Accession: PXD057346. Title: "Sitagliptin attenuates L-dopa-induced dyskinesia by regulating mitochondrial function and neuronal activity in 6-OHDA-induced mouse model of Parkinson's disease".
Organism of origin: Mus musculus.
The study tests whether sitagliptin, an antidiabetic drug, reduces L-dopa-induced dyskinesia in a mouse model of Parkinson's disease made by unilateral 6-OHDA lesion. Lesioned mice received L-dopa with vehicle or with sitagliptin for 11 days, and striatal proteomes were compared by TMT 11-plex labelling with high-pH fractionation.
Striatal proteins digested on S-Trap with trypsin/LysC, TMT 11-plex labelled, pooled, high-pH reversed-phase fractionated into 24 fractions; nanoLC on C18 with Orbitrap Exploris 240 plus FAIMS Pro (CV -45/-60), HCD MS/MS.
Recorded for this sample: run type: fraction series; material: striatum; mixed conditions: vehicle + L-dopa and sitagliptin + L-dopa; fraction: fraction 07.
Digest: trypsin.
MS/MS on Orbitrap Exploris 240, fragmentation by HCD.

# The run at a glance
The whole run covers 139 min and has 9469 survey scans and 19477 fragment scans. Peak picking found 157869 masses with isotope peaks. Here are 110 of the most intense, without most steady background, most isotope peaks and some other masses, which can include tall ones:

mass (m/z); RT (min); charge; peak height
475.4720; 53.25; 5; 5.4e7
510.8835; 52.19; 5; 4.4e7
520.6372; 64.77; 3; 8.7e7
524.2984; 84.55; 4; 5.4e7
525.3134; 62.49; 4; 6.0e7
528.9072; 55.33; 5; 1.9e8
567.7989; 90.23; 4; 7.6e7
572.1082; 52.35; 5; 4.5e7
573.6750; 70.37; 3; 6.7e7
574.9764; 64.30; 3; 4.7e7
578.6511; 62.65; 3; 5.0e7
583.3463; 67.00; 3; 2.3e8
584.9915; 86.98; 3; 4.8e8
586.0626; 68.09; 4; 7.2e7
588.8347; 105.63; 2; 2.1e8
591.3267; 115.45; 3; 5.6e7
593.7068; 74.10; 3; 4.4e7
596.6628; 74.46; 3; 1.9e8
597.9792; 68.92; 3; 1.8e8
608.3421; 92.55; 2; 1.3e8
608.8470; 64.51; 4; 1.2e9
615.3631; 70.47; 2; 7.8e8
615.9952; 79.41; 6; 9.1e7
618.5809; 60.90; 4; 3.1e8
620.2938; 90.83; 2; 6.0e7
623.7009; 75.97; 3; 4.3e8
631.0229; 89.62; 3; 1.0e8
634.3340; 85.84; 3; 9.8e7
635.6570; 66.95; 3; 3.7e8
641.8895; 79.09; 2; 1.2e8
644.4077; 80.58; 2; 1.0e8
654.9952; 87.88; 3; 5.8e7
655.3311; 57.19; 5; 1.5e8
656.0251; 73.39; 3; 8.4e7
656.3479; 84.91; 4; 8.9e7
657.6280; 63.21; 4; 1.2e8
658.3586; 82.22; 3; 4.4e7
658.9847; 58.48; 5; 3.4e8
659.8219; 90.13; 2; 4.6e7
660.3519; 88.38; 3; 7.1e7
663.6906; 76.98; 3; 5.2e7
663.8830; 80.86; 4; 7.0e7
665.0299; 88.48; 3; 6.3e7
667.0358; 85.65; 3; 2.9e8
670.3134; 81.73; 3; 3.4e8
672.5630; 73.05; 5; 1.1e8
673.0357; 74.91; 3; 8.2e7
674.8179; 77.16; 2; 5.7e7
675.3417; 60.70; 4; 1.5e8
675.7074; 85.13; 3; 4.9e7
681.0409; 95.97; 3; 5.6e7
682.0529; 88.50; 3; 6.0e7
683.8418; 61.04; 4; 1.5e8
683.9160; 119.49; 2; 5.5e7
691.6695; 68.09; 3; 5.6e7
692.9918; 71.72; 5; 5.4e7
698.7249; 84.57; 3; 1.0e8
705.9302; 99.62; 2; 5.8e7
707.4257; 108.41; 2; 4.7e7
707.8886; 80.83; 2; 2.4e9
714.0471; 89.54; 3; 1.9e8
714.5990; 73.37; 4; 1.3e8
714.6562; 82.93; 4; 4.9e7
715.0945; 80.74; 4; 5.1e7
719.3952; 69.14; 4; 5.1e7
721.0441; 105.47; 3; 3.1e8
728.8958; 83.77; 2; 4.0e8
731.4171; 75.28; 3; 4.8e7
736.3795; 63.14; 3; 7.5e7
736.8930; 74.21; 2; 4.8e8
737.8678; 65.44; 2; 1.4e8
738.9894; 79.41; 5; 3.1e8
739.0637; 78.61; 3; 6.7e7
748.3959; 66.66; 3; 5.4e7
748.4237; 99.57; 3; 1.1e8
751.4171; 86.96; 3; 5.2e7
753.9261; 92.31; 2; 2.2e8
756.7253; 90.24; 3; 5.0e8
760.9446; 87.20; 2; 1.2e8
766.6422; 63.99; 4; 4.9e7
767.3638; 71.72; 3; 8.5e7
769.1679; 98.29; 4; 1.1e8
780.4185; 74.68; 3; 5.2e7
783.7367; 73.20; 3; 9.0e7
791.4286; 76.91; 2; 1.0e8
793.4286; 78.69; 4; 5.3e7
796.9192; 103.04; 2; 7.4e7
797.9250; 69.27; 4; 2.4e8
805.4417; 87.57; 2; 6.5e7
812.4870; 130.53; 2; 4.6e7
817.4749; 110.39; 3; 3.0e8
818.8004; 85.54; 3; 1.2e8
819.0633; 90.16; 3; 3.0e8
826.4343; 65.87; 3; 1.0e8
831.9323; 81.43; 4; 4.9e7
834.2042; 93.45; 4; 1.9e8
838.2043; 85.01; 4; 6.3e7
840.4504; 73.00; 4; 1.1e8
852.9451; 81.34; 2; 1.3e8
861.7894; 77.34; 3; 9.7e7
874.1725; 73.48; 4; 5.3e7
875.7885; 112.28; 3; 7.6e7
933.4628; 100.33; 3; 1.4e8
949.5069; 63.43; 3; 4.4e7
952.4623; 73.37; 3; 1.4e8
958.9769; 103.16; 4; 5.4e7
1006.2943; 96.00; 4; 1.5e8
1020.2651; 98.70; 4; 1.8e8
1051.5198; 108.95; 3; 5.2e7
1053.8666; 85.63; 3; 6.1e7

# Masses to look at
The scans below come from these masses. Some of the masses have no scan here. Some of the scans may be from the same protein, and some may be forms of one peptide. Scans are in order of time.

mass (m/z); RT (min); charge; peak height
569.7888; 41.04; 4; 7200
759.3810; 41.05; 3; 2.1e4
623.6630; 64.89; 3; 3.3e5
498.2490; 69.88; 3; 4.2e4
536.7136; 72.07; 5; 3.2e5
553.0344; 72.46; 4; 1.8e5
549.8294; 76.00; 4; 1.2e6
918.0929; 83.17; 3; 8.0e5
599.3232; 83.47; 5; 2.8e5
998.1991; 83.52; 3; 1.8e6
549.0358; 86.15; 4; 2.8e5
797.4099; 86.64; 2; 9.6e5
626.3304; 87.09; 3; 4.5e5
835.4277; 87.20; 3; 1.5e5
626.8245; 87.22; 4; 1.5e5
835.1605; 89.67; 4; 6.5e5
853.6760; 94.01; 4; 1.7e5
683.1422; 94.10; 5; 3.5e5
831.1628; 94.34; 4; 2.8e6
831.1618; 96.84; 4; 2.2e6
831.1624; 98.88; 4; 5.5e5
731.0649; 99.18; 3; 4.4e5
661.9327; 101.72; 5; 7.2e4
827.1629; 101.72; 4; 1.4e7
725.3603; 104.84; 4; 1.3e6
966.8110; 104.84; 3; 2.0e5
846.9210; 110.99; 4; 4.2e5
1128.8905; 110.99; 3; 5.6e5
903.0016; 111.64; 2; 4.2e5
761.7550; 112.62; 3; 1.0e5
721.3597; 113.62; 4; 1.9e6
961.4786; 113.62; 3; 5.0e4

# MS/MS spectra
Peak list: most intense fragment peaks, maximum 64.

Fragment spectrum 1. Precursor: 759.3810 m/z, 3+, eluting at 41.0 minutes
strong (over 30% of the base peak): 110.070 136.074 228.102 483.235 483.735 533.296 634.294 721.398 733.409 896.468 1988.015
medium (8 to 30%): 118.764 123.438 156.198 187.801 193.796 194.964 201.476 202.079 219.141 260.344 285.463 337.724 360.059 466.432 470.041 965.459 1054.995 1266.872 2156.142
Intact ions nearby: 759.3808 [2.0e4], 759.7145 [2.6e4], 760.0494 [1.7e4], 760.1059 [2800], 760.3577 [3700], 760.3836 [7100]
Fragment annotation: 533.296 y5, 733.409 y7 +TV, 896.468 y8 +Y, 202.079 b2 +SN, 721.398 b6, 965.459 b8 +ED, 483.235 b8++, 634.294 b12++, 110.070 imm H, 136.074 imm Y, 483.735 b8++ iso1
Peptide candidates: {"SNIRIHEDSTGGIYTVGVTTR": "90%"}
Protein: Kinesin-like protein KIF21A (Kif21a, Q9QXL2)

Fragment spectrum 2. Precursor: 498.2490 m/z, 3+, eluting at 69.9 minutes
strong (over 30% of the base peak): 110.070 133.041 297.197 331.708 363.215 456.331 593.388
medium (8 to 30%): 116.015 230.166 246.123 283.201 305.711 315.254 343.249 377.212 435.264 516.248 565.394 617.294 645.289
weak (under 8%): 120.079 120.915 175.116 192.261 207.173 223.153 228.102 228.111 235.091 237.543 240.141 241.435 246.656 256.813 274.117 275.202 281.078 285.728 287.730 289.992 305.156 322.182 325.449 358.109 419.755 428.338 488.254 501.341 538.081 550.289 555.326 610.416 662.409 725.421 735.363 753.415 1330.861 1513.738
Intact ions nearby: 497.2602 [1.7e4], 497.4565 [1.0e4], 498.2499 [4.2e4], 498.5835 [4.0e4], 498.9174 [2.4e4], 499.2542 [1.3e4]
Fragment annotation: -
Peptide candidates: no reliable match

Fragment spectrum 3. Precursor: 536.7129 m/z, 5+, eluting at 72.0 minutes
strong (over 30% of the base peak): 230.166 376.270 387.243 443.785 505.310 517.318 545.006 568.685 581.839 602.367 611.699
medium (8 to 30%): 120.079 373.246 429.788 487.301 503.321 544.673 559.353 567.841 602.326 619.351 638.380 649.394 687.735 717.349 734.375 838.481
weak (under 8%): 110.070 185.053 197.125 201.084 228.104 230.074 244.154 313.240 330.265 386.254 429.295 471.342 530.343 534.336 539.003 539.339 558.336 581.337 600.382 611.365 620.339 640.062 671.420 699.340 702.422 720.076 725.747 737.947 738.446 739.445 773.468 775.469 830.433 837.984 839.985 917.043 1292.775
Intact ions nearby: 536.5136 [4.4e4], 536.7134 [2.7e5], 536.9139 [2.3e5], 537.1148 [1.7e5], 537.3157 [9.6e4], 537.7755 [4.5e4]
Fragment annotation: 376.270 y1 +K(+229.16), 505.310 y2 +E, 620.339 y3 +N(+0.98), 734.375 y4 +N, 387.243 b3++ +(+229.16)-K(+229.16)GE, 443.785 b4++ +I, 517.318 b5++ +F, 581.839 b6++ +E, 638.380 b7++ +L, 545.006 b8+++ +K(+229.16), 568.685 b9+++ +A, 917.043 b10++ +E, 611.699 b10+++, 649.394 b11+++ +L, 725.747 b13+++ +NN(+0.98), 487.301 y2-H2O, 244.154 y2-H2O++, 602.326 y3-H2O, 717.349 y4-NH3, 830.433 y5-NH3, 201.084 internal AE, 230.074 internal NN(+0.98), 429.295 internal K(+229.16)A, 471.342 internal LK(+229.16), 558.336 internal K(+229.16)AE, 600.382 internal ELK(+229.16), 671.420 internal ELK(+229.16)A, 120.079 imm F, 230.166 cleaved tag
Peptide candidates: {"(+229.16)-K(+229.16)GEIFELK(+229.16)AELNN(+0.98)EK(+229.16)": "80%", "(+229.16)-K(+229.16)GEIFELK(+229.16)AELN(+0.98)NEK(+229.16)": "15%"}
Too few site-determining ions to place the modification firmly.
Protein: AP-2 complex subunit beta (Ap2b1, Q9DBG3)

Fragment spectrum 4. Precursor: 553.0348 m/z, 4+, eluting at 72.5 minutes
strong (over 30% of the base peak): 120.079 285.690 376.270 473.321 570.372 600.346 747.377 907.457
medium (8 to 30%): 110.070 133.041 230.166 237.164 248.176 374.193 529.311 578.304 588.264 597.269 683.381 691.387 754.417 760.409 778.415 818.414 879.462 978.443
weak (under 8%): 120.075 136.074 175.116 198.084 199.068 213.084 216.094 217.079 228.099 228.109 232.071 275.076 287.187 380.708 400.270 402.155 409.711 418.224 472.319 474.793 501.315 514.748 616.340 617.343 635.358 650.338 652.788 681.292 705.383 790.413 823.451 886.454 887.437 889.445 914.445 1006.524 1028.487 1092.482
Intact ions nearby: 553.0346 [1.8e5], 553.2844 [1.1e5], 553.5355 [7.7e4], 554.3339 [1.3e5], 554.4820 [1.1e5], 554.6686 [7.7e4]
Fragment annotation: 376.270 y1 +K(+229.16), 473.321 y2 +P, 237.164 y2++, 570.372 y3 +P, 285.690 y3++, 616.340 y9++, 287.187 b1 +(+229.16)-G, 400.270 b2 +L, 529.311 b3 +E, 600.346 b4 +A, 747.377 b5 +M(+15.99), 818.414 b6 +A, 978.443 b7 +C(+57.02), 1092.482 b8 +N, 683.381 b5-CH4SO, 754.417 b6-CH4SO, 914.445 b7-CH4SO, 1028.487 b8-CH4SO, 501.315 a3, 198.084 internal NT-H2O, 216.094 internal NT, 232.071 internal AC(+57.02), 275.076 internal C(+57.02)N, 402.155 internal NTEG, 120.079 imm F, 133.041 imm C(cam), 230.166 cleaved tag
Peptide candidates: {"(+229.16)-GLEAM(+15.99)AC(+57.02)NTEGFLPPK(+229.16)": "99%"}
Protein: NMDA receptor synaptonuclear signaling and neuronal migration factor (Nsmf, Q99NF2)

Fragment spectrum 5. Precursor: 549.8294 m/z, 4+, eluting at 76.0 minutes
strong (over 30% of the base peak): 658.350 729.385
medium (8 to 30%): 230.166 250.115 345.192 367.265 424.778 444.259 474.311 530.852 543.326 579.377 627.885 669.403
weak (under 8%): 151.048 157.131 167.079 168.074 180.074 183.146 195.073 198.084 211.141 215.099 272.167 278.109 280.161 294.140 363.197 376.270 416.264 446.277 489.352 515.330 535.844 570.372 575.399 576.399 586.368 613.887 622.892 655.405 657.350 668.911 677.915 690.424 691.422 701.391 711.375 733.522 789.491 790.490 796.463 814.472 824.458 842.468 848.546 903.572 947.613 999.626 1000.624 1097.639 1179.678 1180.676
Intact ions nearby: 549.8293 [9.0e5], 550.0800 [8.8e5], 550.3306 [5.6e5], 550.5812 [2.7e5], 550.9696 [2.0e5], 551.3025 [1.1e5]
Fragment annotation: 376.270 y1 +K(+229.16), 733.522 y2 +K(+229.16), 367.265 y2++, 848.546 y3 +D, 424.778 y3++, 947.613 y4 +V, 474.311 y4++, 530.852 y5++ +L, 579.377 y6++ +P, 613.887 y7++ +S(-18.01), 677.915 y8++ +Q, 345.192 b1 +(+229.16)-D, 444.259 b2 +V, 543.326 b3 +V, 658.350 b4 +D, 729.385 b5 +A, 842.468 b6 +L, 570.372 y6-H2O++, 668.911 y8-H2O++, 669.403 y8-NH3++, 711.375 b5-H2O, 824.458 b6-H2O, 416.264 a2, 515.330 a3, 701.391 a5, 814.472 a6, 167.079 internal S(-18.01)P, 180.074 internal QS(-18.01)-H2O, 183.146 internal PL-CO, 198.084 internal QS(-18.01), 211.141 internal PL, 215.099 internal VD, 280.161 internal S(-18.01)PL, 230.166 cleaved tag
Peptide candidates: {"(+229.16)-DVVDALQS(-18.01)PLVDK(+229.16)K(+229.16)": "90%"}
Protein: Acyl-coenzyme A thioesterase 1 (Acot1, O55137)

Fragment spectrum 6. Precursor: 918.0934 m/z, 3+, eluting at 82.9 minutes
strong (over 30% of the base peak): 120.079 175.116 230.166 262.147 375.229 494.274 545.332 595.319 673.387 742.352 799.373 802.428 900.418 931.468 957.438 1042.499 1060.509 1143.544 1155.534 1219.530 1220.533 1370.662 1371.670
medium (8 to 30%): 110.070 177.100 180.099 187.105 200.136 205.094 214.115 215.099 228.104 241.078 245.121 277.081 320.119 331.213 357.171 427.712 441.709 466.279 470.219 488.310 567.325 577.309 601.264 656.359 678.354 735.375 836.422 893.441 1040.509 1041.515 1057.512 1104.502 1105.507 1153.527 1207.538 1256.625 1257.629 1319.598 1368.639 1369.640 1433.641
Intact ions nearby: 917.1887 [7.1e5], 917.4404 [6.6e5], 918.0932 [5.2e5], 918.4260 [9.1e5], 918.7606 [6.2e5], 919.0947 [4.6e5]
Fragment annotation: 175.116 y1 +R, 262.147 y2 +S, 375.229 y3 +I, 488.310 y4 +I, 545.332 y5 +G, 673.387 y6 +Q, 802.428 y7 +E, 931.468 y8 +E, 1060.509 y9 +E, 1207.538 y10 +M(+15.99), 331.213 b1 +(+229.16)-T, 494.274 b2 +Y, 595.319 b3 +T, 742.352 b4 +M(+15.99), 799.373 b5 +G, 900.418 b6 +T, 957.438 b7 +G, 1104.502 b8 +F, 1219.530 b9 +D, 245.121 y2-NH3, 656.359 y6-NH3, 1042.499 y9-H2O, 1143.544 y10-CH4SO, 1256.625 y11-CH4SO, 1370.662 y12-CH4SO, 577.309 b3-H2O, 678.354 b4-CH4SO, 735.375 b5-CH4SO, 836.422 b6-CH4SO, 893.441 b7-CH4SO, 1040.509 b8-CH4SO, 1155.534 b9-CH4SO, 1368.639 b11-CH4SO, 466.279 a2, 567.325 a3, 177.100 internal GF-CO, 187.105 internal DV-CO, 205.094 internal GF, 214.115 internal VN, 215.099 internal DV, 277.081 internal M(+15.99)E, 320.119 internal GFD, 120.079 imm F, 230.166 cleaved tag, 1041.515 b8-CH4SO iso1, 1105.507 b8 iso1, 1220.533 b9 iso1, 1257.629 y11-CH4SO iso1, 1369.640 b11-CH4SO iso1, 1371.670 y12-CH4SO iso1
Peptide candidates: {"(+229.16)-TYTM(+15.99)GTGFDVNIM(+15.99)EEEQGIISR": "99%"}
Protein: Kinesin-like protein KIF21A (Kif21a, Q9QXL2)

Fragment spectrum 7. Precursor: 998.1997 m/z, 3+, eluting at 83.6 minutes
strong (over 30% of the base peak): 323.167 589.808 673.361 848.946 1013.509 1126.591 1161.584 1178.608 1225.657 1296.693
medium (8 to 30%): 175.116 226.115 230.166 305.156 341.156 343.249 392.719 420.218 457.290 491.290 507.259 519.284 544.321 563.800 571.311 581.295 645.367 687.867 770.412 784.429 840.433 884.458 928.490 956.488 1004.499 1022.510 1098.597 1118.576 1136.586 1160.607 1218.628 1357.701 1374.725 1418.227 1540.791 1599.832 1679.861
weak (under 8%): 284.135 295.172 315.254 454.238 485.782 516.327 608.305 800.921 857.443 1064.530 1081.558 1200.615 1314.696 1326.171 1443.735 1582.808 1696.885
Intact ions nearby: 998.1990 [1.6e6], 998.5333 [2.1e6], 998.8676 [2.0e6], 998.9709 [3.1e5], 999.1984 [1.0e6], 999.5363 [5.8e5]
Fragment annotation: 175.116 y1 +R, 571.311 y5, 784.429 y7 +GR, 392.719 y7++, 1081.558 y10 +PAE, 1178.608 y11 +P, 589.808 y11++, 1374.725 y13 +PV, 687.867 y13++, 1599.832 y15 +PQ, 1696.885 y16 +P, 848.946 y16++, 884.458 y17++ +A, 343.249 b1 +(+229.16)-L, 457.290 b2 +N, 544.321 b3 +S, 673.361 b4 +E, 770.412 b5 +P, 956.488 b6 +W, 1013.509 b7 +G, 1126.591 b8 +L, 1225.657 b9 +V, 1296.693 b10 +A, 1064.530 y10-NH3, 1160.607 y11-H2O, 1161.584 y11-NH3, 581.295 y11-NH3++, 1357.701 y13-NH3, 1582.808 y15-NH3, 1679.861 y16-NH3, 840.433 y16-NH3++, 315.254 a1, 516.327 a3, 645.367 a4, 928.490 a6, 1098.597 a8, 226.115 internal PQ, 284.135 internal PW, 323.167 internal PPQ, 341.156 internal PWG, 420.218 internal PPQP, 454.238 internal PWGL, 519.284 internal PPQPV, 608.305 internal PPAEGR, 230.166 cleaved tag
Peptide candidates: {"(+229.16)-LNSEPWGLVAPPQPVPPAEGRPGLER": "99%"}
Protein: Ankyrin repeat domain 34A (Ankrd34a, B2RW11)

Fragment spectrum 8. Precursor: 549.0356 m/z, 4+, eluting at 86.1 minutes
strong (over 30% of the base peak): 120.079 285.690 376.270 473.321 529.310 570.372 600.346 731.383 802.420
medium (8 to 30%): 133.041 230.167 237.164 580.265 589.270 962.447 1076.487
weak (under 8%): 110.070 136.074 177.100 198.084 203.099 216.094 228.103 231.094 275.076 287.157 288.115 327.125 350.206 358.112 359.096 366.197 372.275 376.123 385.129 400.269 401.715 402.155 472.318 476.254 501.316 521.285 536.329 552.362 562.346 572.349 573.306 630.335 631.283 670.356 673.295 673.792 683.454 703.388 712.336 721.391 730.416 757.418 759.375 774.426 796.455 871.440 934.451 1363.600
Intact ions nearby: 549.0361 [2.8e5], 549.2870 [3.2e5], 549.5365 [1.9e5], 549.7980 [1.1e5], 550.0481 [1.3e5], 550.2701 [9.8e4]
Relative to scan 4, the neutral mass is about 16.00 Da lighter. The peaks in common include that scan's b2, b3, b4, y1, y2, y2++, y3 and y3++. Shifted by that mass: that scan's b5 to 731.383, b6 to 802.420, b7 to 962.447, b8 to 1076.487.
Fragment annotation: 376.270 y1 +K(+229.16), 473.321 y2 +P, 237.164 y2++, 570.372 y3 +P, 285.690 y3++, 683.454 y4 +L, 400.269 b2 +(+229.16)-GL, 529.310 b3 +E, 600.346 b4 +A, 731.383 b5 +M, 802.420 b6 +A, 962.447 b7 +C(+57.02), 1076.487 b8 +N, 1363.600 b11 +TEG, 552.362 y3-H2O, 372.275 a2, 501.316 a3, 572.349 a4, 703.388 a5, 774.426 a6, 934.451 a7, 198.084 internal NT-H2O, 203.099 internal TE-CO, 216.094 internal NT, 231.094 internal TE, 275.076 internal C(+57.02)N, 288.115 internal TEG, 358.112 internal C(+57.02)NT-H2O, 376.123 internal C(+57.02)NT, 402.155 internal NTEG, 120.079 imm F, 133.041 imm C(cam), 230.167 cleaved tag
Peptide candidates: {"(+229.16)-GLEAMAC(+57.02)NTEGFLPPK(+229.16)": "99%"}
Protein: NMDA receptor synaptonuclear signaling and neuronal migration factor (Nsmf, Q99NF2)

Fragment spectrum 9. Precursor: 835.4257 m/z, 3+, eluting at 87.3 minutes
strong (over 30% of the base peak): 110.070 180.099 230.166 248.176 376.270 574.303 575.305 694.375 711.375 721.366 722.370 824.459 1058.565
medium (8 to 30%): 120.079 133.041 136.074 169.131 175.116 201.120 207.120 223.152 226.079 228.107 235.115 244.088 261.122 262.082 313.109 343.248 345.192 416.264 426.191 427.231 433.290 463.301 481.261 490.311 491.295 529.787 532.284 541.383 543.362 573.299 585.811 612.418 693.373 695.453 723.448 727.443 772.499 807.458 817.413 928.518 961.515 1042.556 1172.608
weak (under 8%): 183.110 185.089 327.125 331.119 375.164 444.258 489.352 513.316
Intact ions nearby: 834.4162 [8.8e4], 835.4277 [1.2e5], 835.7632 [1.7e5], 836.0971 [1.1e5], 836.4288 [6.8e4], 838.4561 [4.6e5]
Fragment annotation: 376.270 y1 +K(+229.16), 491.295 y2 +D, 711.375 y4 +GY, 824.459 y5 +I, 961.515 y6 +H, 481.261 y6++, 1058.565 y7 +P, 529.787 y7++, 1172.608 y8 +N, 261.122 b2 +LM(+15.99), 375.164 b3 +N, 313.109 internal NES-H2O, 331.119 internal NES, 110.070 imm H, 136.074 imm Y, 230.166 cleaved tag
Peptide candidates: {"LM(+15.99)NESLMLVTALNPHIGYDK(+229.16)": "90%"}
Protein: Fumarate hydratase, mitochondrial (Fh, P97807)

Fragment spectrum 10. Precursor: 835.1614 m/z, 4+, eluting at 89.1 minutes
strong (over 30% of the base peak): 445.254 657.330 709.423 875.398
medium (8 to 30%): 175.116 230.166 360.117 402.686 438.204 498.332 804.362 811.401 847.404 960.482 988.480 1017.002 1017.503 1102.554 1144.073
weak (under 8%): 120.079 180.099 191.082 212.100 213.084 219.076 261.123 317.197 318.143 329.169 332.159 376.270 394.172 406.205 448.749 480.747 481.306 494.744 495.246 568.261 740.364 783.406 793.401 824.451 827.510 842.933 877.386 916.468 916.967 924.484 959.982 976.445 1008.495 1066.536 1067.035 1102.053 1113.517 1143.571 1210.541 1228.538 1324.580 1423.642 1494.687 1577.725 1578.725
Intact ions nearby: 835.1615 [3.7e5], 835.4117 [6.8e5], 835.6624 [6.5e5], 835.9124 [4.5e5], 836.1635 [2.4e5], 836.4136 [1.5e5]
Fragment annotation: 175.116 y1 +R, 498.332 y4 +PLI, 709.423 y6 +PN, 824.451 y7 +D, 1113.517 y9 +C(+57.02)E, 1228.538 y10 +D, 793.401 y11++ +K(+229.16), 842.933 y12++ +V, 916.468 y13++ +F, 959.982 y14++ +S, 1017.002 y15++ +N, 1066.536 y16++ +V, 1102.053 y17++ +A, 317.197 b1 +(+229.16)-S, 445.254 b2 +Q, 657.330 b4 +PD, 804.362 b5 +M(+15.99), 875.398 b6 +A, 988.480 b7 +I, 481.306 y4-NH3, 1210.541 y10-H2O, 1008.495 y15-NH3++, 740.364 b5-CH4SO, 811.401 b6-CH4SO, 924.484 b7-CH4SO, 847.404 a6, 960.482 a7, 191.082 internal M(+15.99)A-CO, 212.100 internal PN, 213.084 internal PD, 219.076 internal M(+15.99)A, 261.123 internal IM(+15.99), 318.143 internal M(+15.99)AV, 332.159 internal M(+15.99)AI, 360.117 internal PDM(+15.99), 120.079 imm F, 230.166 cleaved tag, 916.967 y13++ iso1, 1017.503 y15++ iso1, 1067.035 y16++ iso1
Peptide candidates: {"(+229.16)-SQPDM(+15.99)AIM(+15.99)AVNSFVK(+229.16)DC(+57.02)EDPNPLIR": "99%"}
Protein: AP-2 complex subunit beta (Ap2b1, Q9DBG3)

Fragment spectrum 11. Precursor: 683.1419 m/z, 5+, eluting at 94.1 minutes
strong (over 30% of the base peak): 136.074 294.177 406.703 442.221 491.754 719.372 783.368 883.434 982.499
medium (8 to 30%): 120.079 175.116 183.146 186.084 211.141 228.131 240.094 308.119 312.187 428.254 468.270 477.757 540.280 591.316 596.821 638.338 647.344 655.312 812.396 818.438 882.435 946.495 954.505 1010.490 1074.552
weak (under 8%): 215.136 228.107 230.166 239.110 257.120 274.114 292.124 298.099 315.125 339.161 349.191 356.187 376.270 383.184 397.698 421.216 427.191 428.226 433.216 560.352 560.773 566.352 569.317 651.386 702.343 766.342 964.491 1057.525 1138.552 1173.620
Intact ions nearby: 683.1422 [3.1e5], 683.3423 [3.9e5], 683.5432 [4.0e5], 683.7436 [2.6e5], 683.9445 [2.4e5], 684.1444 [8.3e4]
Fragment annotation: 175.116 y1 +R, 421.216 y3 +M(+15.99)V, 655.312 y5 +YA, 783.368 y6 +Q, 882.435 y7 +V, 1010.490 y8 +Q, 1138.552 y9 +Q, 468.270 b2 +(+229.16)-TH, 569.317 b3 +T, 349.191 b4++ +Q, 812.396 b5 +D, 406.703 b5++, 883.434 b6 +A, 442.221 b6++, 982.499 b7 +V, 491.754 b7++, 540.280 b8++ +P, 596.821 b9++ +L, 647.344 b10++ +T, 428.254 y4-CH4SO, 591.316 y5-CH4SO, 719.372 y6-CH4SO, 766.342 y6-NH3, 818.438 y7-CH4SO, 946.495 y8-CH4SO, 1074.552 y9-CH4SO, 1173.620 y10-CH4SO, 397.698 b5-H2O++, 433.216 b6-H2O++, 964.491 b7-H2O, 638.338 b10-H2O++, 954.505 a7, 183.146 internal PL-CO, 186.084 internal GQ, 211.141 internal PL, 215.136 internal LT, 228.131 internal VQ, 239.110 internal HT, 257.120 internal QQ, 292.124 internal QY, 294.177 internal PLT-H2O, 308.119 internal SGY, 312.187 internal PLT, 315.125 internal QDA, 356.187 internal VQQ, 383.184 internal DAVP, 120.079 imm F, 136.074 imm Y, 230.166 cleaved tag
Peptide candidates: {"(+229.16)-THTQDAVPLTLGQEFSGYVQQVQYAM(+15.99)VR": "99%"}
Protein: Fumarate hydratase, mitochondrial (Fh, P97807)

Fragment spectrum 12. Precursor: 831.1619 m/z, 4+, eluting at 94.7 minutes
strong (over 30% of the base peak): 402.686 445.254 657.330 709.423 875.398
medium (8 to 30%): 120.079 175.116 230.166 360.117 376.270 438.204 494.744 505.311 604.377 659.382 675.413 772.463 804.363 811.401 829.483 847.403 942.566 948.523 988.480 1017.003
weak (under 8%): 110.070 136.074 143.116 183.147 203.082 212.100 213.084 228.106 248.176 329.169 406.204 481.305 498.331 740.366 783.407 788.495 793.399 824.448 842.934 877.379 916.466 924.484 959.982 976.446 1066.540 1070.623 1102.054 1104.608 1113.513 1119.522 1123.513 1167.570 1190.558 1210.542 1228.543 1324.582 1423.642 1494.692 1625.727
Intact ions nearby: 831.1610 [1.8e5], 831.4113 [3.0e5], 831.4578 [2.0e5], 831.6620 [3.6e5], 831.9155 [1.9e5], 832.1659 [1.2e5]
Relative to scan 10, the neutral mass is about 16.00 Da lighter. The peaks in common include that scan's y10, y11++, y12++, y13++, y14++, y15++, y16++ and y17++.
Fragment annotation: 175.116 y1 +R, 498.331 y4 +PLI, 709.423 y6 +PN, 824.448 y7 +D, 1113.513 y9 +C(+57.02)E, 1228.543 y10 +D, 793.399 y11++ +K(+229.16), 842.934 y12++ +V, 916.466 y13++ +F, 959.982 y14++ +S, 1017.003 y15++ +N, 1066.540 y16++ +V, 1102.054 y17++ +A, 1167.570 y18++ +M, 445.254 b2 +(+229.16)-SQ, 657.330 b4 +PD, 804.363 b5 +M(+15.99), 875.398 b6 +A, 988.480 b7 +I, 1119.522 b8 +M, 1190.558 b9 +A, 481.305 y4-NH3, 1210.542 y10-H2O, 1494.692 y24-NH3++, 740.366 b5-CH4SO, 811.401 b6-CH4SO, 924.484 b7-CH4SO, 847.403 a6, 203.082 internal MA, 212.100 internal PN, 213.084 internal PD, 360.117 internal PDM(+15.99), 120.079 imm F, 230.166 cleaved tag
Peptide candidates: {"(+229.16)-SQPDM(+15.99)AIMAVNSFVK(+229.16)DC(+57.02)EDPNPLIR": "99%"}
Protein: AP-2 complex subunit beta (Ap2b1, Q9DBG3)

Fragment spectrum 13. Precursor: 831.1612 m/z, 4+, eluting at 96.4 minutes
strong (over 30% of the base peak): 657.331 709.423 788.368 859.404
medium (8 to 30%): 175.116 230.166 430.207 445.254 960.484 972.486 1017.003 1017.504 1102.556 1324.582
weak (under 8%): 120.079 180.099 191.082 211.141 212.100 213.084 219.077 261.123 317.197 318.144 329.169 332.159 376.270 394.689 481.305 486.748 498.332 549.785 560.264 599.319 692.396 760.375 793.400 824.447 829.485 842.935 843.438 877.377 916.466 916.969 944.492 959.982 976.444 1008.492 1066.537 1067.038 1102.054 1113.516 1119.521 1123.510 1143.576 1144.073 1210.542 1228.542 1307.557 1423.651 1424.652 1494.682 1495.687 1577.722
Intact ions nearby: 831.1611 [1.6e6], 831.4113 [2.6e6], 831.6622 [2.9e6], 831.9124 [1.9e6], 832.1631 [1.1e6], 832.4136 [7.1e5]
Same precursor as scan 12, but 2 min later. A modification may sit on another residue here, which would move the fragments between the two sites. Recurring here: that scan's y10, y11++, y12++, y13++, y14++, y15++, y16++ and y17++.
Fragment annotation: 175.116 y1 +R, 498.332 y4 +PLI, 709.423 y6 +PN, 824.447 y7 +D, 1113.516 y9 +C(+57.02)E, 1228.542 y10 +D, 793.400 y11++ +K(+229.16), 842.935 y12++ +V, 916.466 y13++ +F, 959.982 y14++ +S, 1017.003 y15++ +N, 1066.537 y16++ +V, 1102.054 y17++ +A, 317.197 b1 +(+229.16)-S, 445.254 b2 +Q, 657.331 b4 +PD, 788.368 b5 +M, 859.404 b6 +A, 972.486 b7 +I, 1119.521 b8 +M(+15.99), 481.305 y4-NH3, 692.396 y6-NH3, 1210.542 y10-H2O, 1008.492 y15-NH3++, 760.375 a5, 944.492 a7, 191.082 internal M(+15.99)A-CO, 211.141 internal PL, 212.100 internal PN, 213.084 internal PD, 219.077 internal M(+15.99)A, 261.123 internal IM(+15.99), 318.144 internal M(+15.99)AV, 332.159 internal AIM(+15.99), 120.079 imm F, 230.166 cleaved tag, 843.438 y12++ iso1, 916.969 y13++ iso1, 960.484 y14++ iso1, 1017.504 y15++ iso1, 1067.038 y16++ iso1, 1102.556 y17++ iso1
Peptide candidates: {"(+229.16)-SQPDMAIM(+15.99)AVNSFVK(+229.16)DC(+57.02)EDPNPLIR": "99%"}
Protein: AP-2 complex subunit beta (Ap2b1, Q9DBG3)

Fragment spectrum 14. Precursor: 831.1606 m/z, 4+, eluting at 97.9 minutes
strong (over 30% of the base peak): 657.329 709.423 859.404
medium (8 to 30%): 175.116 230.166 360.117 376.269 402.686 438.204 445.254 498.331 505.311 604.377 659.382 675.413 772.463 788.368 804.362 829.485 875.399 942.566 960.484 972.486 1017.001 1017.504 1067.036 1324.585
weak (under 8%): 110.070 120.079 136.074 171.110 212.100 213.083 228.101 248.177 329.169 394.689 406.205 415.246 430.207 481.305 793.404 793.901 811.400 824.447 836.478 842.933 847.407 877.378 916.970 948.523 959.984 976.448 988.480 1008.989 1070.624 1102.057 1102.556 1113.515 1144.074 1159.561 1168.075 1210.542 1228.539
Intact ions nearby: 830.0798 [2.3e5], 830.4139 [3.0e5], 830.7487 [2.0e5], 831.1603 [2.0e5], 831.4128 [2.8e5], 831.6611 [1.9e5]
The same precursor as scan 13. Shared peaks include that scan's y7, y9, y10, y11++, y12++, y14++, y15++ and y17++.
Fragment annotation: 175.116 y1 +R, 498.331 y4 +PLI, 709.423 y6 +PN, 824.447 y7 +D, 1113.515 y9 +C(+57.02)E, 1228.539 y10 +D, 793.404 y11++ +K(+229.16), 842.933 y12++ +V, 959.984 y14++ +SF, 1017.001 y15++ +N, 1102.057 y17++ +AV, 445.254 b2 +(+229.16)-SQ, 657.329 b4 +PD, 788.368 b5 +M, 859.404 b6 +A, 972.486 b7 +I, 481.305 y4-NH3, 1210.542 y10-H2O, 171.110 internal AV, 212.100 internal PN, 213.083 internal PD, 120.079 imm F, 230.166 cleaved tag, 793.901 y11++ iso1, 960.484 y14++ iso1, 1102.556 y17++ iso1
Peptide candidates: {"(+229.16)-SQPDMAIM(+15.99)AVNSFVK(+229.16)DC(+57.02)EDPNPLIR": "85%", "(+229.16)-SQPDM(+15.99)AIMAVNSFVK(+229.16)DC(+57.02)EDPNPLIR": "15%"}
Too few site-determining ions to place the modification firmly.
Protein: AP-2 complex subunit beta (Ap2b1, Q9DBG3)

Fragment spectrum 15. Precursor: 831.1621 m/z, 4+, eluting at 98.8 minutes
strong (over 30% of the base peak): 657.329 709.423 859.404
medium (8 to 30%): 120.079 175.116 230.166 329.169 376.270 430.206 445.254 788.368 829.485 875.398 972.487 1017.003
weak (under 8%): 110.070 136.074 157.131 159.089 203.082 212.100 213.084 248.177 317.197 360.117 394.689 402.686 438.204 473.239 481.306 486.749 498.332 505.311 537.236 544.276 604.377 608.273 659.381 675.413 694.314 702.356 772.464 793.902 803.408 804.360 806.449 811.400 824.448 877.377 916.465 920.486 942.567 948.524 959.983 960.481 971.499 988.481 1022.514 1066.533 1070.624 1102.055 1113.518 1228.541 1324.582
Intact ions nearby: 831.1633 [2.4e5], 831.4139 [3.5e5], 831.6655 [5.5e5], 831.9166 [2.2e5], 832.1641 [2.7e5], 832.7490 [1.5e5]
The same precursor as scan 12, but 4 min later. A modification may sit on another residue here, which would move the fragments between the two sites. The peaks in common include scan 12's y7, y9, y10, y13++, y14++, y15++, y16++ and y17++.
Fragment annotation: 175.116 y1 +R, 498.332 y4 +PLI, 709.423 y6 +PN, 824.448 y7 +D, 1113.518 y9 +C(+57.02)E, 1228.541 y10 +D, 916.465 y13++ +FVK(+229.16), 959.983 y14++ +S, 1017.003 y15++ +N, 1066.533 y16++ +V, 1102.055 y17++ +A, 317.197 b1 +(+229.16)-S, 445.254 b2 +Q, 657.329 b4 +PD, 788.368 b5 +M, 859.404 b6 +A, 972.487 b7 +I, 481.306 y4-NH3, 203.082 internal MA, 212.100 internal PN, 213.084 internal PD, 120.079 imm F, 230.166 cleaved tag, 960.481 y14++ iso1
Peptide candidates: {"(+229.16)-SQPDMAIM(+15.99)AVNSFVK(+229.16)DC(+57.02)EDPNPLIR": "99%"}
Protein: AP-2 complex subunit beta (Ap2b1, Q9DBG3)

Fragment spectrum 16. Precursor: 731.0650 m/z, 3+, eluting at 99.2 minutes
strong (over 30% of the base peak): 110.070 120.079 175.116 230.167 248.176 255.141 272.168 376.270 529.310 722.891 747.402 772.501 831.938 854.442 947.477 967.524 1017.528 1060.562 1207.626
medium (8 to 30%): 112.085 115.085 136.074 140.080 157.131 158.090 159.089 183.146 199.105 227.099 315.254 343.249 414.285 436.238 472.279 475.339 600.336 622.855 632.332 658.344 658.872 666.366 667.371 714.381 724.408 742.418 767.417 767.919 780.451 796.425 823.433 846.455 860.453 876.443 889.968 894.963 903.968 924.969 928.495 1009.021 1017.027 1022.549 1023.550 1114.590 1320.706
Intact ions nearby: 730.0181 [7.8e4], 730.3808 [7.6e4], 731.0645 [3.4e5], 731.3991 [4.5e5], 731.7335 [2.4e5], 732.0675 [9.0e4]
Fragment annotation: 175.116 y1 +R, 272.168 y2 +P, 472.279 y4 +SI, 600.336 y5 +Q, 747.402 y6 +F, 876.443 y7 +E, 947.477 y8 +A, 1060.562 y9 +L, 1207.626 y10 +F, 1320.706 y11 +L, 767.417 y13++ +GR, 831.938 y14++ +E, 924.969 y16++ +AD, 343.249 b1 +(+229.16)-I, 414.285 b2 +A, 529.310 b3 +D, 658.344 b4 +E, 436.238 b6++ +GR, 622.855 b9++ +LFL, 722.891 b11++ +AE, 796.425 b12++ +F, 860.453 b13++ +Q, 903.968 b14++ +S, 158.090 y1-NH3, 255.141 y2-NH3, 854.442 b6-NH3, 967.524 b7-NH3, 1114.590 b8-NH3, 714.381 b11-NH3++, 894.963 b14-H2O++, 315.254 a1, 112.085 imm R-NH3, 120.079 imm F, 230.167 cleaved tag, 767.919 y13++ iso1
Peptide candidates: {"(+229.16)-IADEGRLFLAEFQSIPR": "99%"}
Protein: Receptor-type tyrosine-protein phosphatase C (Ptprc, P06800)

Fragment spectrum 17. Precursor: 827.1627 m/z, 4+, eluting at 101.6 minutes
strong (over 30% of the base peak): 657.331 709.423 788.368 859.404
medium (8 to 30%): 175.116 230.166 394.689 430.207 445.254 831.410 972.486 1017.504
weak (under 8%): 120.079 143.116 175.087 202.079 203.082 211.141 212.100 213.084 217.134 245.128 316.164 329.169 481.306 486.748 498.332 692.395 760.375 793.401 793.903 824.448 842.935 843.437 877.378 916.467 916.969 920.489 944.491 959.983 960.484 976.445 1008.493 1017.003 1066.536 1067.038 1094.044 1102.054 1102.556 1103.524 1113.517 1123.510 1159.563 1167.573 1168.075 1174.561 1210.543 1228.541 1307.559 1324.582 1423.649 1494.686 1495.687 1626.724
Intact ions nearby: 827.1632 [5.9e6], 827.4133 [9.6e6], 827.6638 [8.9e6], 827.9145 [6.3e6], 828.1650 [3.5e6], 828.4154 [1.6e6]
Relative to scan 14, this peptide measures about 15.99 Da lighter. Shared peaks include scan 14's y7, y9, y10, y11++, y12++, y14++, y15++ and y17++.
Fragment annotation: 175.116 y1 +R, 498.332 y4 +PLI, 709.423 y6 +PN, 824.448 y7 +D, 1113.517 y9 +C(+57.02)E, 1228.541 y10 +D, 793.401 y11++ +K(+229.16), 842.935 y12++ +V, 916.467 y13++ +F, 959.983 y14++ +S, 1017.003 y15++ +N, 1066.536 y16++ +V, 1102.054 y17++ +A, 1167.573 y18++ +M, 445.254 b2 +(+229.16)-SQ, 657.331 b4 +PD, 788.368 b5 +M, 859.404 b6 +A, 972.486 b7 +I, 1103.524 b8 +M, 1174.561 b9 +A, 481.306 y4-NH3, 692.395 y6-NH3, 1210.543 y10-H2O, 1008.493 y15-NH3++, 1168.075 b17-H2O++, 760.375 a5, 831.410 a6, 944.491 a7, 175.087 internal MA-CO, 202.079 internal NS, 203.082 internal MA, 211.141 internal PL, 212.100 internal PN, 213.084 internal PD, 217.134 internal IM-CO, 245.128 internal IM, 316.164 internal MAI, 120.079 imm F, 230.166 cleaved tag, 793.903 y11++ iso1, 843.437 y12++ iso1, 916.969 y13++ iso1, 960.484 y14++ iso1, 1017.504 y15++ iso1, 1067.038 y16++ iso1, 1102.556 y17++ iso1
Peptide candidates: {"(+229.16)-SQPDMAIMAVNSFVK(+229.16)DC(+57.02)EDPNPLIR": "99%"}
Protein: AP-2 complex subunit beta (Ap2b1, Q9DBG3)

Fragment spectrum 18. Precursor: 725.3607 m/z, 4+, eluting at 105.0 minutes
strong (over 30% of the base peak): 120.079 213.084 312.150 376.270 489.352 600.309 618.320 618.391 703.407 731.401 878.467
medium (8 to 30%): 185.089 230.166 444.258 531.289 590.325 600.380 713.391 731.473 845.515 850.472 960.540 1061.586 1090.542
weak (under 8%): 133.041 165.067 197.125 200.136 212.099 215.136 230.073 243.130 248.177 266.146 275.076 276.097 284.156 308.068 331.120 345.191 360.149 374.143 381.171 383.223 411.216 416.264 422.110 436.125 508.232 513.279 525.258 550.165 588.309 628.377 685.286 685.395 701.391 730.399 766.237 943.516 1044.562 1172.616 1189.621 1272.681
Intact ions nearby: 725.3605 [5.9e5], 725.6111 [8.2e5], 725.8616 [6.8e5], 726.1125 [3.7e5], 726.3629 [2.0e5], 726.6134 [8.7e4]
Fragment annotation: 376.270 y1 +K(+229.16), 489.352 y2 +L, 618.391 y3 +E, 731.473 y4 +L, 845.515 y5 +N, 960.540 y6 +D, 1061.586 y7 +T, 345.191 b1 +(+229.16)-D, 444.258 b2 +V, 531.289 b3 +S, 618.320 b4 +S, 731.401 b5 +L, 878.467 b6 +F, 1090.542 b8 +PD, 1189.621 b9 +V, 600.380 y3-H2O, 943.516 y6-NH3, 1044.562 y7-NH3, 1172.616 y8-NH3, 1272.681 y9-CH4SO, 513.279 b3-H2O, 600.309 b4-H2O, 713.391 b5-H2O, 416.264 a2, 590.325 a4, 703.407 a5, 850.472 a6, 185.089 internal PD-CO, 213.084 internal PD, 215.136 internal LE-CO, 230.073 internal DN, 243.130 internal LE, 275.076 internal NC(+57.02), 276.097 internal M(+15.99)Q, 308.068 internal C(+57.02)M(+15.99), 312.150 internal PDV, 331.120 internal TDN, 360.149 internal FPD, 374.143 internal VNC(+57.02), 411.216 internal PDVV, 422.110 internal NC(+57.02)M(+15.99), 436.125 internal C(+57.02)M(+15.99)Q, 525.258 internal PDVVN, 550.165 internal NC(+57.02)M(+15.99)Q, 685.286 internal PDVVNC(+57.02), 120.079 imm F, 133.041 imm C(cam), 230.166 cleaved tag
Peptide candidates: {"(+229.16)-DVSSLFPDVVNC(+57.02)M(+15.99)QTDNLELK(+229.16)": "99%"}
Protein: AP-2 complex subunit beta (Ap2b1, Q9DBG3)

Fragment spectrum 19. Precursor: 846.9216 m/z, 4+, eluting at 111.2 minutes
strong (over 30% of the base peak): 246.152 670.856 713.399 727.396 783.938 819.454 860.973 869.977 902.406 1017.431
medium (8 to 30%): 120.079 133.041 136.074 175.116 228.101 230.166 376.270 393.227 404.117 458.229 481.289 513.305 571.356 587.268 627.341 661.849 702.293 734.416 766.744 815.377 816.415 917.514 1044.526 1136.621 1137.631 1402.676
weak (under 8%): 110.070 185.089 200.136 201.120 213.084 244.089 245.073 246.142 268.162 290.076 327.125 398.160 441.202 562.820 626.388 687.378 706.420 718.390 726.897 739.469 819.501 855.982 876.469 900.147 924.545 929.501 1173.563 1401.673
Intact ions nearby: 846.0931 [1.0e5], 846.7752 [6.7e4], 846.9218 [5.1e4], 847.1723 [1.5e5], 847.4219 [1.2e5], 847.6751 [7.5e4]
Fragment annotation: 175.116 y1 +R, 246.152 y2 +A, 458.229 y4 +PD, 587.268 y5 +E, 702.293 y6 +D, 815.377 y7 +L, 902.406 y8 +S, 1017.431 y9 +D, 393.227 b1 +(+229.16)-Y, 481.289 b4++ +PNK(+229.16), 562.820 b5++ +Y, 627.341 b6++ +E, 670.856 b7++ +S, 727.396 b8++ +I, 783.938 b9++ +I, 819.454 b10++ +A, 869.977 b11++ +T, 441.202 y4-NH3, 661.849 b7-H2O++, 718.390 b8-H2O++, 860.973 b11-H2O++, 917.514 b12-H2O++, 185.089 internal PD-CO, 201.120 internal SI, 213.084 internal PD, 244.089 internal EN, 245.073 internal DE, 290.076 internal C(+57.02)E, 404.117 internal C(+57.02)EN, 133.041 imm C(cam), 136.074 imm Y, 230.166 cleaved tag
Peptide candidates: {"(+229.16)-YPNK(+229.16)YESIIATLC(+57.02)ENLDSLDEPDAR": "99%"}
Protein: AP-2 complex subunit beta (Ap2b1, Q9DBG3)
Probably mixed in: (+229.16)-TLENELDELDPDNALLPAGLR/3 at m/z 846.44, with 513.305 y5, 626.388 y6, 687.378 b4, 739.469 y7, 816.415 b5, 924.545 y9, 929.501 b6, 1044.526 b7, 1136.621 y11, 1173.563 b8, 1401.673 b10

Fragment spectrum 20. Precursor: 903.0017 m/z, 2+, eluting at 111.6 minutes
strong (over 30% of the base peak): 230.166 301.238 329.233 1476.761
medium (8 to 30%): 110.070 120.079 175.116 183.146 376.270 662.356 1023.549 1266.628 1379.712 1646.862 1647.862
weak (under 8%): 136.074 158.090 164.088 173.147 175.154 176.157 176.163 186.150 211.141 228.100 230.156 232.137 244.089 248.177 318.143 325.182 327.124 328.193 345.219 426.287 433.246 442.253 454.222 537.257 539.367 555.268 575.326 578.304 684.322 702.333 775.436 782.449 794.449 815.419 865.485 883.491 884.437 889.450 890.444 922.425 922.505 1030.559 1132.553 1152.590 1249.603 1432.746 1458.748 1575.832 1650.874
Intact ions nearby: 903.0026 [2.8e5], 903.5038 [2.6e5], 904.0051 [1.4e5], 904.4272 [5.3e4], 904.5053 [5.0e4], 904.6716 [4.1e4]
Fragment annotation: 175.116 y1 +R, 232.137 y2 +G, 345.219 y3 +I, 575.326 y5 +MV, 662.356 y6 +S, 775.436 y7 +I, 922.505 y8 +F, 1023.549 y9 +T, 1152.590 y10 +E, 1266.628 y11 +N, 1379.712 y12 +I, 1476.761 y13 +P, 329.233 b1 +(+229.16)-V, 426.287 b2 +P, 539.367 b3 +I, 782.449 b5 +NE, 883.491 b6 +T, 1030.559 b7 +F, 158.090 y1-NH3, 328.193 y3-NH3, 1249.603 y11-NH3, 1458.748 y13-H2O, 865.485 b6-H2O, 301.238 a1, 183.146 internal PI-CO, 211.141 internal PI, 244.089 internal NE, 318.143 internal SMV, 325.182 internal PIN, 454.222 internal PINE, 555.268 internal PINET, 702.333 internal PINETF, 120.079 imm F, 230.166 cleaved tag
Peptide candidates: {"(+229.16)-VPINETFISMVIGR": "99%"}
Protein: WASH complex subunit 5 (Washc5, Q8C2E7)

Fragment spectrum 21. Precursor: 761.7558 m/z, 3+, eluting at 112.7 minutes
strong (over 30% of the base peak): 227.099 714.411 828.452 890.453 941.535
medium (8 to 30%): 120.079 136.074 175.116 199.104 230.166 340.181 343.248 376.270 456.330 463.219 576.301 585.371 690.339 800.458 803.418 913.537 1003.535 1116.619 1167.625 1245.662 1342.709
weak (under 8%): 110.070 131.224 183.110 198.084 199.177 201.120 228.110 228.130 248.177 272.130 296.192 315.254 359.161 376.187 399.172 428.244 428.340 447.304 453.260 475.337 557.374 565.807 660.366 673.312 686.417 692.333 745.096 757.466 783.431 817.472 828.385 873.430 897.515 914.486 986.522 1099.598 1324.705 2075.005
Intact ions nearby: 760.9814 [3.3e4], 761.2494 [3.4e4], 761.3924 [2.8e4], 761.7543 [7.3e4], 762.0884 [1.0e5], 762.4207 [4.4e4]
Fragment annotation: 175.116 y1 +R, 376.187 y3 +SN, 463.219 y4 +S, 576.301 y5 +L, 690.339 y6 +N, 803.418 y7 +L, 890.453 y8 +S, 1003.535 y9 +L, 1116.619 y10 +L, 1245.662 y11 +E, 1342.709 y12 +P, 343.248 b1 +(+229.16)-I, 456.330 b2 +I, 585.371 b3 +E, 714.411 b4 +E, 828.452 b5 +N, 941.535 b6 +I, 1167.625 b8 +PE, 272.130 y2-NH3, 359.161 y3-NH3, 673.312 y6-NH3, 873.430 y8-NH3, 1099.598 y10-NH3, 1324.705 y12-H2O, 315.254 a1, 428.340 a2, 557.374 a3, 686.417 a4, 800.458 a5, 913.537 a6, 183.110 internal LS-H2O, 199.104 internal PE-CO, 201.120 internal LS, 227.099 internal PE, 228.130 internal NI, 340.181 internal IPE, 428.244 internal LSLN, 453.260 internal IPEL, 230.166 cleaved tag
Peptide candidates: {"(+229.16)-IIEENIPELLSLNLSSNR": "99%"}
Protein: Nuclear RNA export factor 1 (Nxf1, Q99JX7)

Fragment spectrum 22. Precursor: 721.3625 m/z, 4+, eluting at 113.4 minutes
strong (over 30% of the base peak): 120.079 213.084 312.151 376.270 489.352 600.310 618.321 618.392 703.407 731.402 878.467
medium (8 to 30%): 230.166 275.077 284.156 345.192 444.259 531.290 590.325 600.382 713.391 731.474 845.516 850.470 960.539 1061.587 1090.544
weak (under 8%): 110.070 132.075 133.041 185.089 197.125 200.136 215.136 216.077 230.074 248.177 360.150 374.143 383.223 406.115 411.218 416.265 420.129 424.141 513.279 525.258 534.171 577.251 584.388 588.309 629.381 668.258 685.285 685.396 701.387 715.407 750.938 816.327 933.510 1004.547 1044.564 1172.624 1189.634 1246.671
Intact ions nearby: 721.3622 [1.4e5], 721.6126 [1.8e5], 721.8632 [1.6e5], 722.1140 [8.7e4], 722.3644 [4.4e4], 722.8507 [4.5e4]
Relative to scan 18, this peptide measures about 15.99 Da lighter. The peaks in common include scan 18's b8, y1, y2, y3, y4, y5, y6 and y7.
Fragment annotation: 376.270 y1 +K(+229.16), 489.352 y2 +L, 618.392 y3 +E, 731.474 y4 +L, 845.516 y5 +N, 960.539 y6 +D, 1061.587 y7 +T, 345.192 b1 +(+229.16)-D, 444.259 b2 +V, 531.290 b3 +S, 618.321 b4 +S, 731.402 b5 +L, 878.467 b6 +F, 1090.544 b8 +PD, 600.382 y3-H2O, 1044.564 y7-NH3, 1172.624 y8-NH3, 513.279 b3-H2O, 600.310 b4-H2O, 713.391 b5-H2O, 416.265 a2, 590.325 a4, 703.407 a5, 850.470 a6, 185.089 internal PD-CO, 213.084 internal PD, 230.074 internal DN, 275.077 internal NC(+57.02), 312.151 internal PDV, 360.150 internal FPD, 374.143 internal VNC(+57.02), 406.115 internal NC(+57.02)M, 411.218 internal PDVV, 420.129 internal C(+57.02)MQ, 525.258 internal PDVVN, 534.171 internal NC(+57.02)MQ, 685.285 internal PDVVNC(+57.02), 120.079 imm F, 133.041 imm C(cam), 230.166 cleaved tag
Peptide candidates: {"(+229.16)-DVSSLFPDVVNC(+57.02)MQTDNLELK(+229.16)": "99%"}
Protein: AP-2 complex subunit beta (Ap2b1, Q9DBG3)

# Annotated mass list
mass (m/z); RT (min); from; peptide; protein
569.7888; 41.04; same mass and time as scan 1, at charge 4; SNIRIHEDSTGGIYTVGVTTR; Kif21a
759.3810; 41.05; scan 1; SNIRIHEDSTGGIYTVGVTTR; Kif21a
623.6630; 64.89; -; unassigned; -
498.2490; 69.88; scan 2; unassigned; -
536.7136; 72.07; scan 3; (+229.16)-K(+229.16)GEIFELK(+229.16)AELNN(+0.98)EK(+229.16) (site uncertain); Ap2b1
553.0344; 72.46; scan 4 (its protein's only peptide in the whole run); (+229.16)-GLEAM(+15.99)AC(+57.02)NTEGFLPPK(+229.16); Nsmf (rests on one peptide)
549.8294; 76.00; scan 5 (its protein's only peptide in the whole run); (+229.16)-DVVDALQS(-18.01)PLVDK(+229.16)K(+229.16); Acot1 (rests on one peptide)
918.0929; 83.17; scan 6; (+229.16)-TYTM(+15.99)GTGFDVNIM(+15.99)EEEQGIISR; Kif21a
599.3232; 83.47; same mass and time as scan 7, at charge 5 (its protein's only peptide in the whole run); (+229.16)-LNSEPWGLVAPPQPVPPAEGRPGLER; Ankrd34a (rests on one peptide)
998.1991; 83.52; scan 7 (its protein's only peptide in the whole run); (+229.16)-LNSEPWGLVAPPQPVPPAEGRPGLER; Ankrd34a (rests on one peptide)
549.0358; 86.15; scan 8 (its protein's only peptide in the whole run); (+229.16)-GLEAMAC(+57.02)NTEGFLPPK(+229.16); Nsmf (rests on one peptide)
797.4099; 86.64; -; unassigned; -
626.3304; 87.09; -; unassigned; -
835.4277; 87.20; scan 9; LM(+15.99)NESLMLVTALNPHIGYDK(+229.16); Fh
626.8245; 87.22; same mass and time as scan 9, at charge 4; LM(+15.99)NESLMLVTALNPHIGYDK(+229.16); Fh
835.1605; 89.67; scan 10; (+229.16)-SQPDM(+15.99)AIM(+15.99)AVNSFVK(+229.16)DC(+57.02)EDPNPLIR; Ap2b1
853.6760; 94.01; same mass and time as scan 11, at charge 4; (+229.16)-THTQDAVPLTLGQEFSGYVQQVQYAM(+15.99)VR; Fh
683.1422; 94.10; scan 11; (+229.16)-THTQDAVPLTLGQEFSGYVQQVQYAM(+15.99)VR; Fh
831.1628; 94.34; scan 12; (+229.16)-SQPDM(+15.99)AIMAVNSFVK(+229.16)DC(+57.02)EDPNPLIR; Ap2b1
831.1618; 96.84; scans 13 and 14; (+229.16)-SQPDMAIM(+15.99)AVNSFVK(+229.16)DC(+57.02)EDPNPLIR; Ap2b1
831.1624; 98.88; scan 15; (+229.16)-SQPDMAIM(+15.99)AVNSFVK(+229.16)DC(+57.02)EDPNPLIR; Ap2b1
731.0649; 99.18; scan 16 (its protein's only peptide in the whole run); (+229.16)-IADEGRLFLAEFQSIPR; Ptprc (rests on one peptide)
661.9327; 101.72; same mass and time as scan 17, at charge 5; (+229.16)-SQPDMAIMAVNSFVK(+229.16)DC(+57.02)EDPNPLIR; Ap2b1
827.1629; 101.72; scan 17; (+229.16)-SQPDMAIMAVNSFVK(+229.16)DC(+57.02)EDPNPLIR; Ap2b1
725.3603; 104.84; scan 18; (+229.16)-DVSSLFPDVVNC(+57.02)M(+15.99)QTDNLELK(+229.16); Ap2b1
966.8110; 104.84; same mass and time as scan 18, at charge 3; (+229.16)-DVSSLFPDVVNC(+57.02)M(+15.99)QTDNLELK(+229.16); Ap2b1
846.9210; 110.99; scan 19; (+229.16)-YPNK(+229.16)YESIIATLC(+57.02)ENLDSLDEPDAR; Ap2b1
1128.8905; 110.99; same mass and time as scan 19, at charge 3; (+229.16)-YPNK(+229.16)YESIIATLC(+57.02)ENLDSLDEPDAR; Ap2b1
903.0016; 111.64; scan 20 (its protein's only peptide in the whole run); (+229.16)-VPINETFISMVIGR; Washc5 (rests on one peptide)
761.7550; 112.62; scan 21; (+229.16)-IIEENIPELLSLNLSSNR; Nxf1
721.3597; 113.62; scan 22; (+229.16)-DVSSLFPDVVNC(+57.02)MQTDNLELK(+229.16); Ap2b1
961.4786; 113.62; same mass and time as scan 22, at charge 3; (+229.16)-DVSSLFPDVVNC(+57.02)MQTDNLELK(+229.16); Ap2b1

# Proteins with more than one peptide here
- Scans 1 and 6: 2 peptides of Kinesin-like protein KIF21A (Kif21a, Q9QXL2). These scans cover residues 95-116 and 173-193 of its 1672 residues.
- Scans 3, 10, 12, 13, 14, 15, 17, 18, 19 and 22: 4 peptides of AP-2 complex subunit beta (Ap2b1, Q9DBG3). These scans cover residues 12-26, 46-66, 79-103 and 421-445 of its 937 residues.
- Scans 9 and 11: 2 peptides of Fumarate hydratase, mitochondrial (Fh, P97807). These scans cover residues 231-258 and 445-464 of its 507 residues.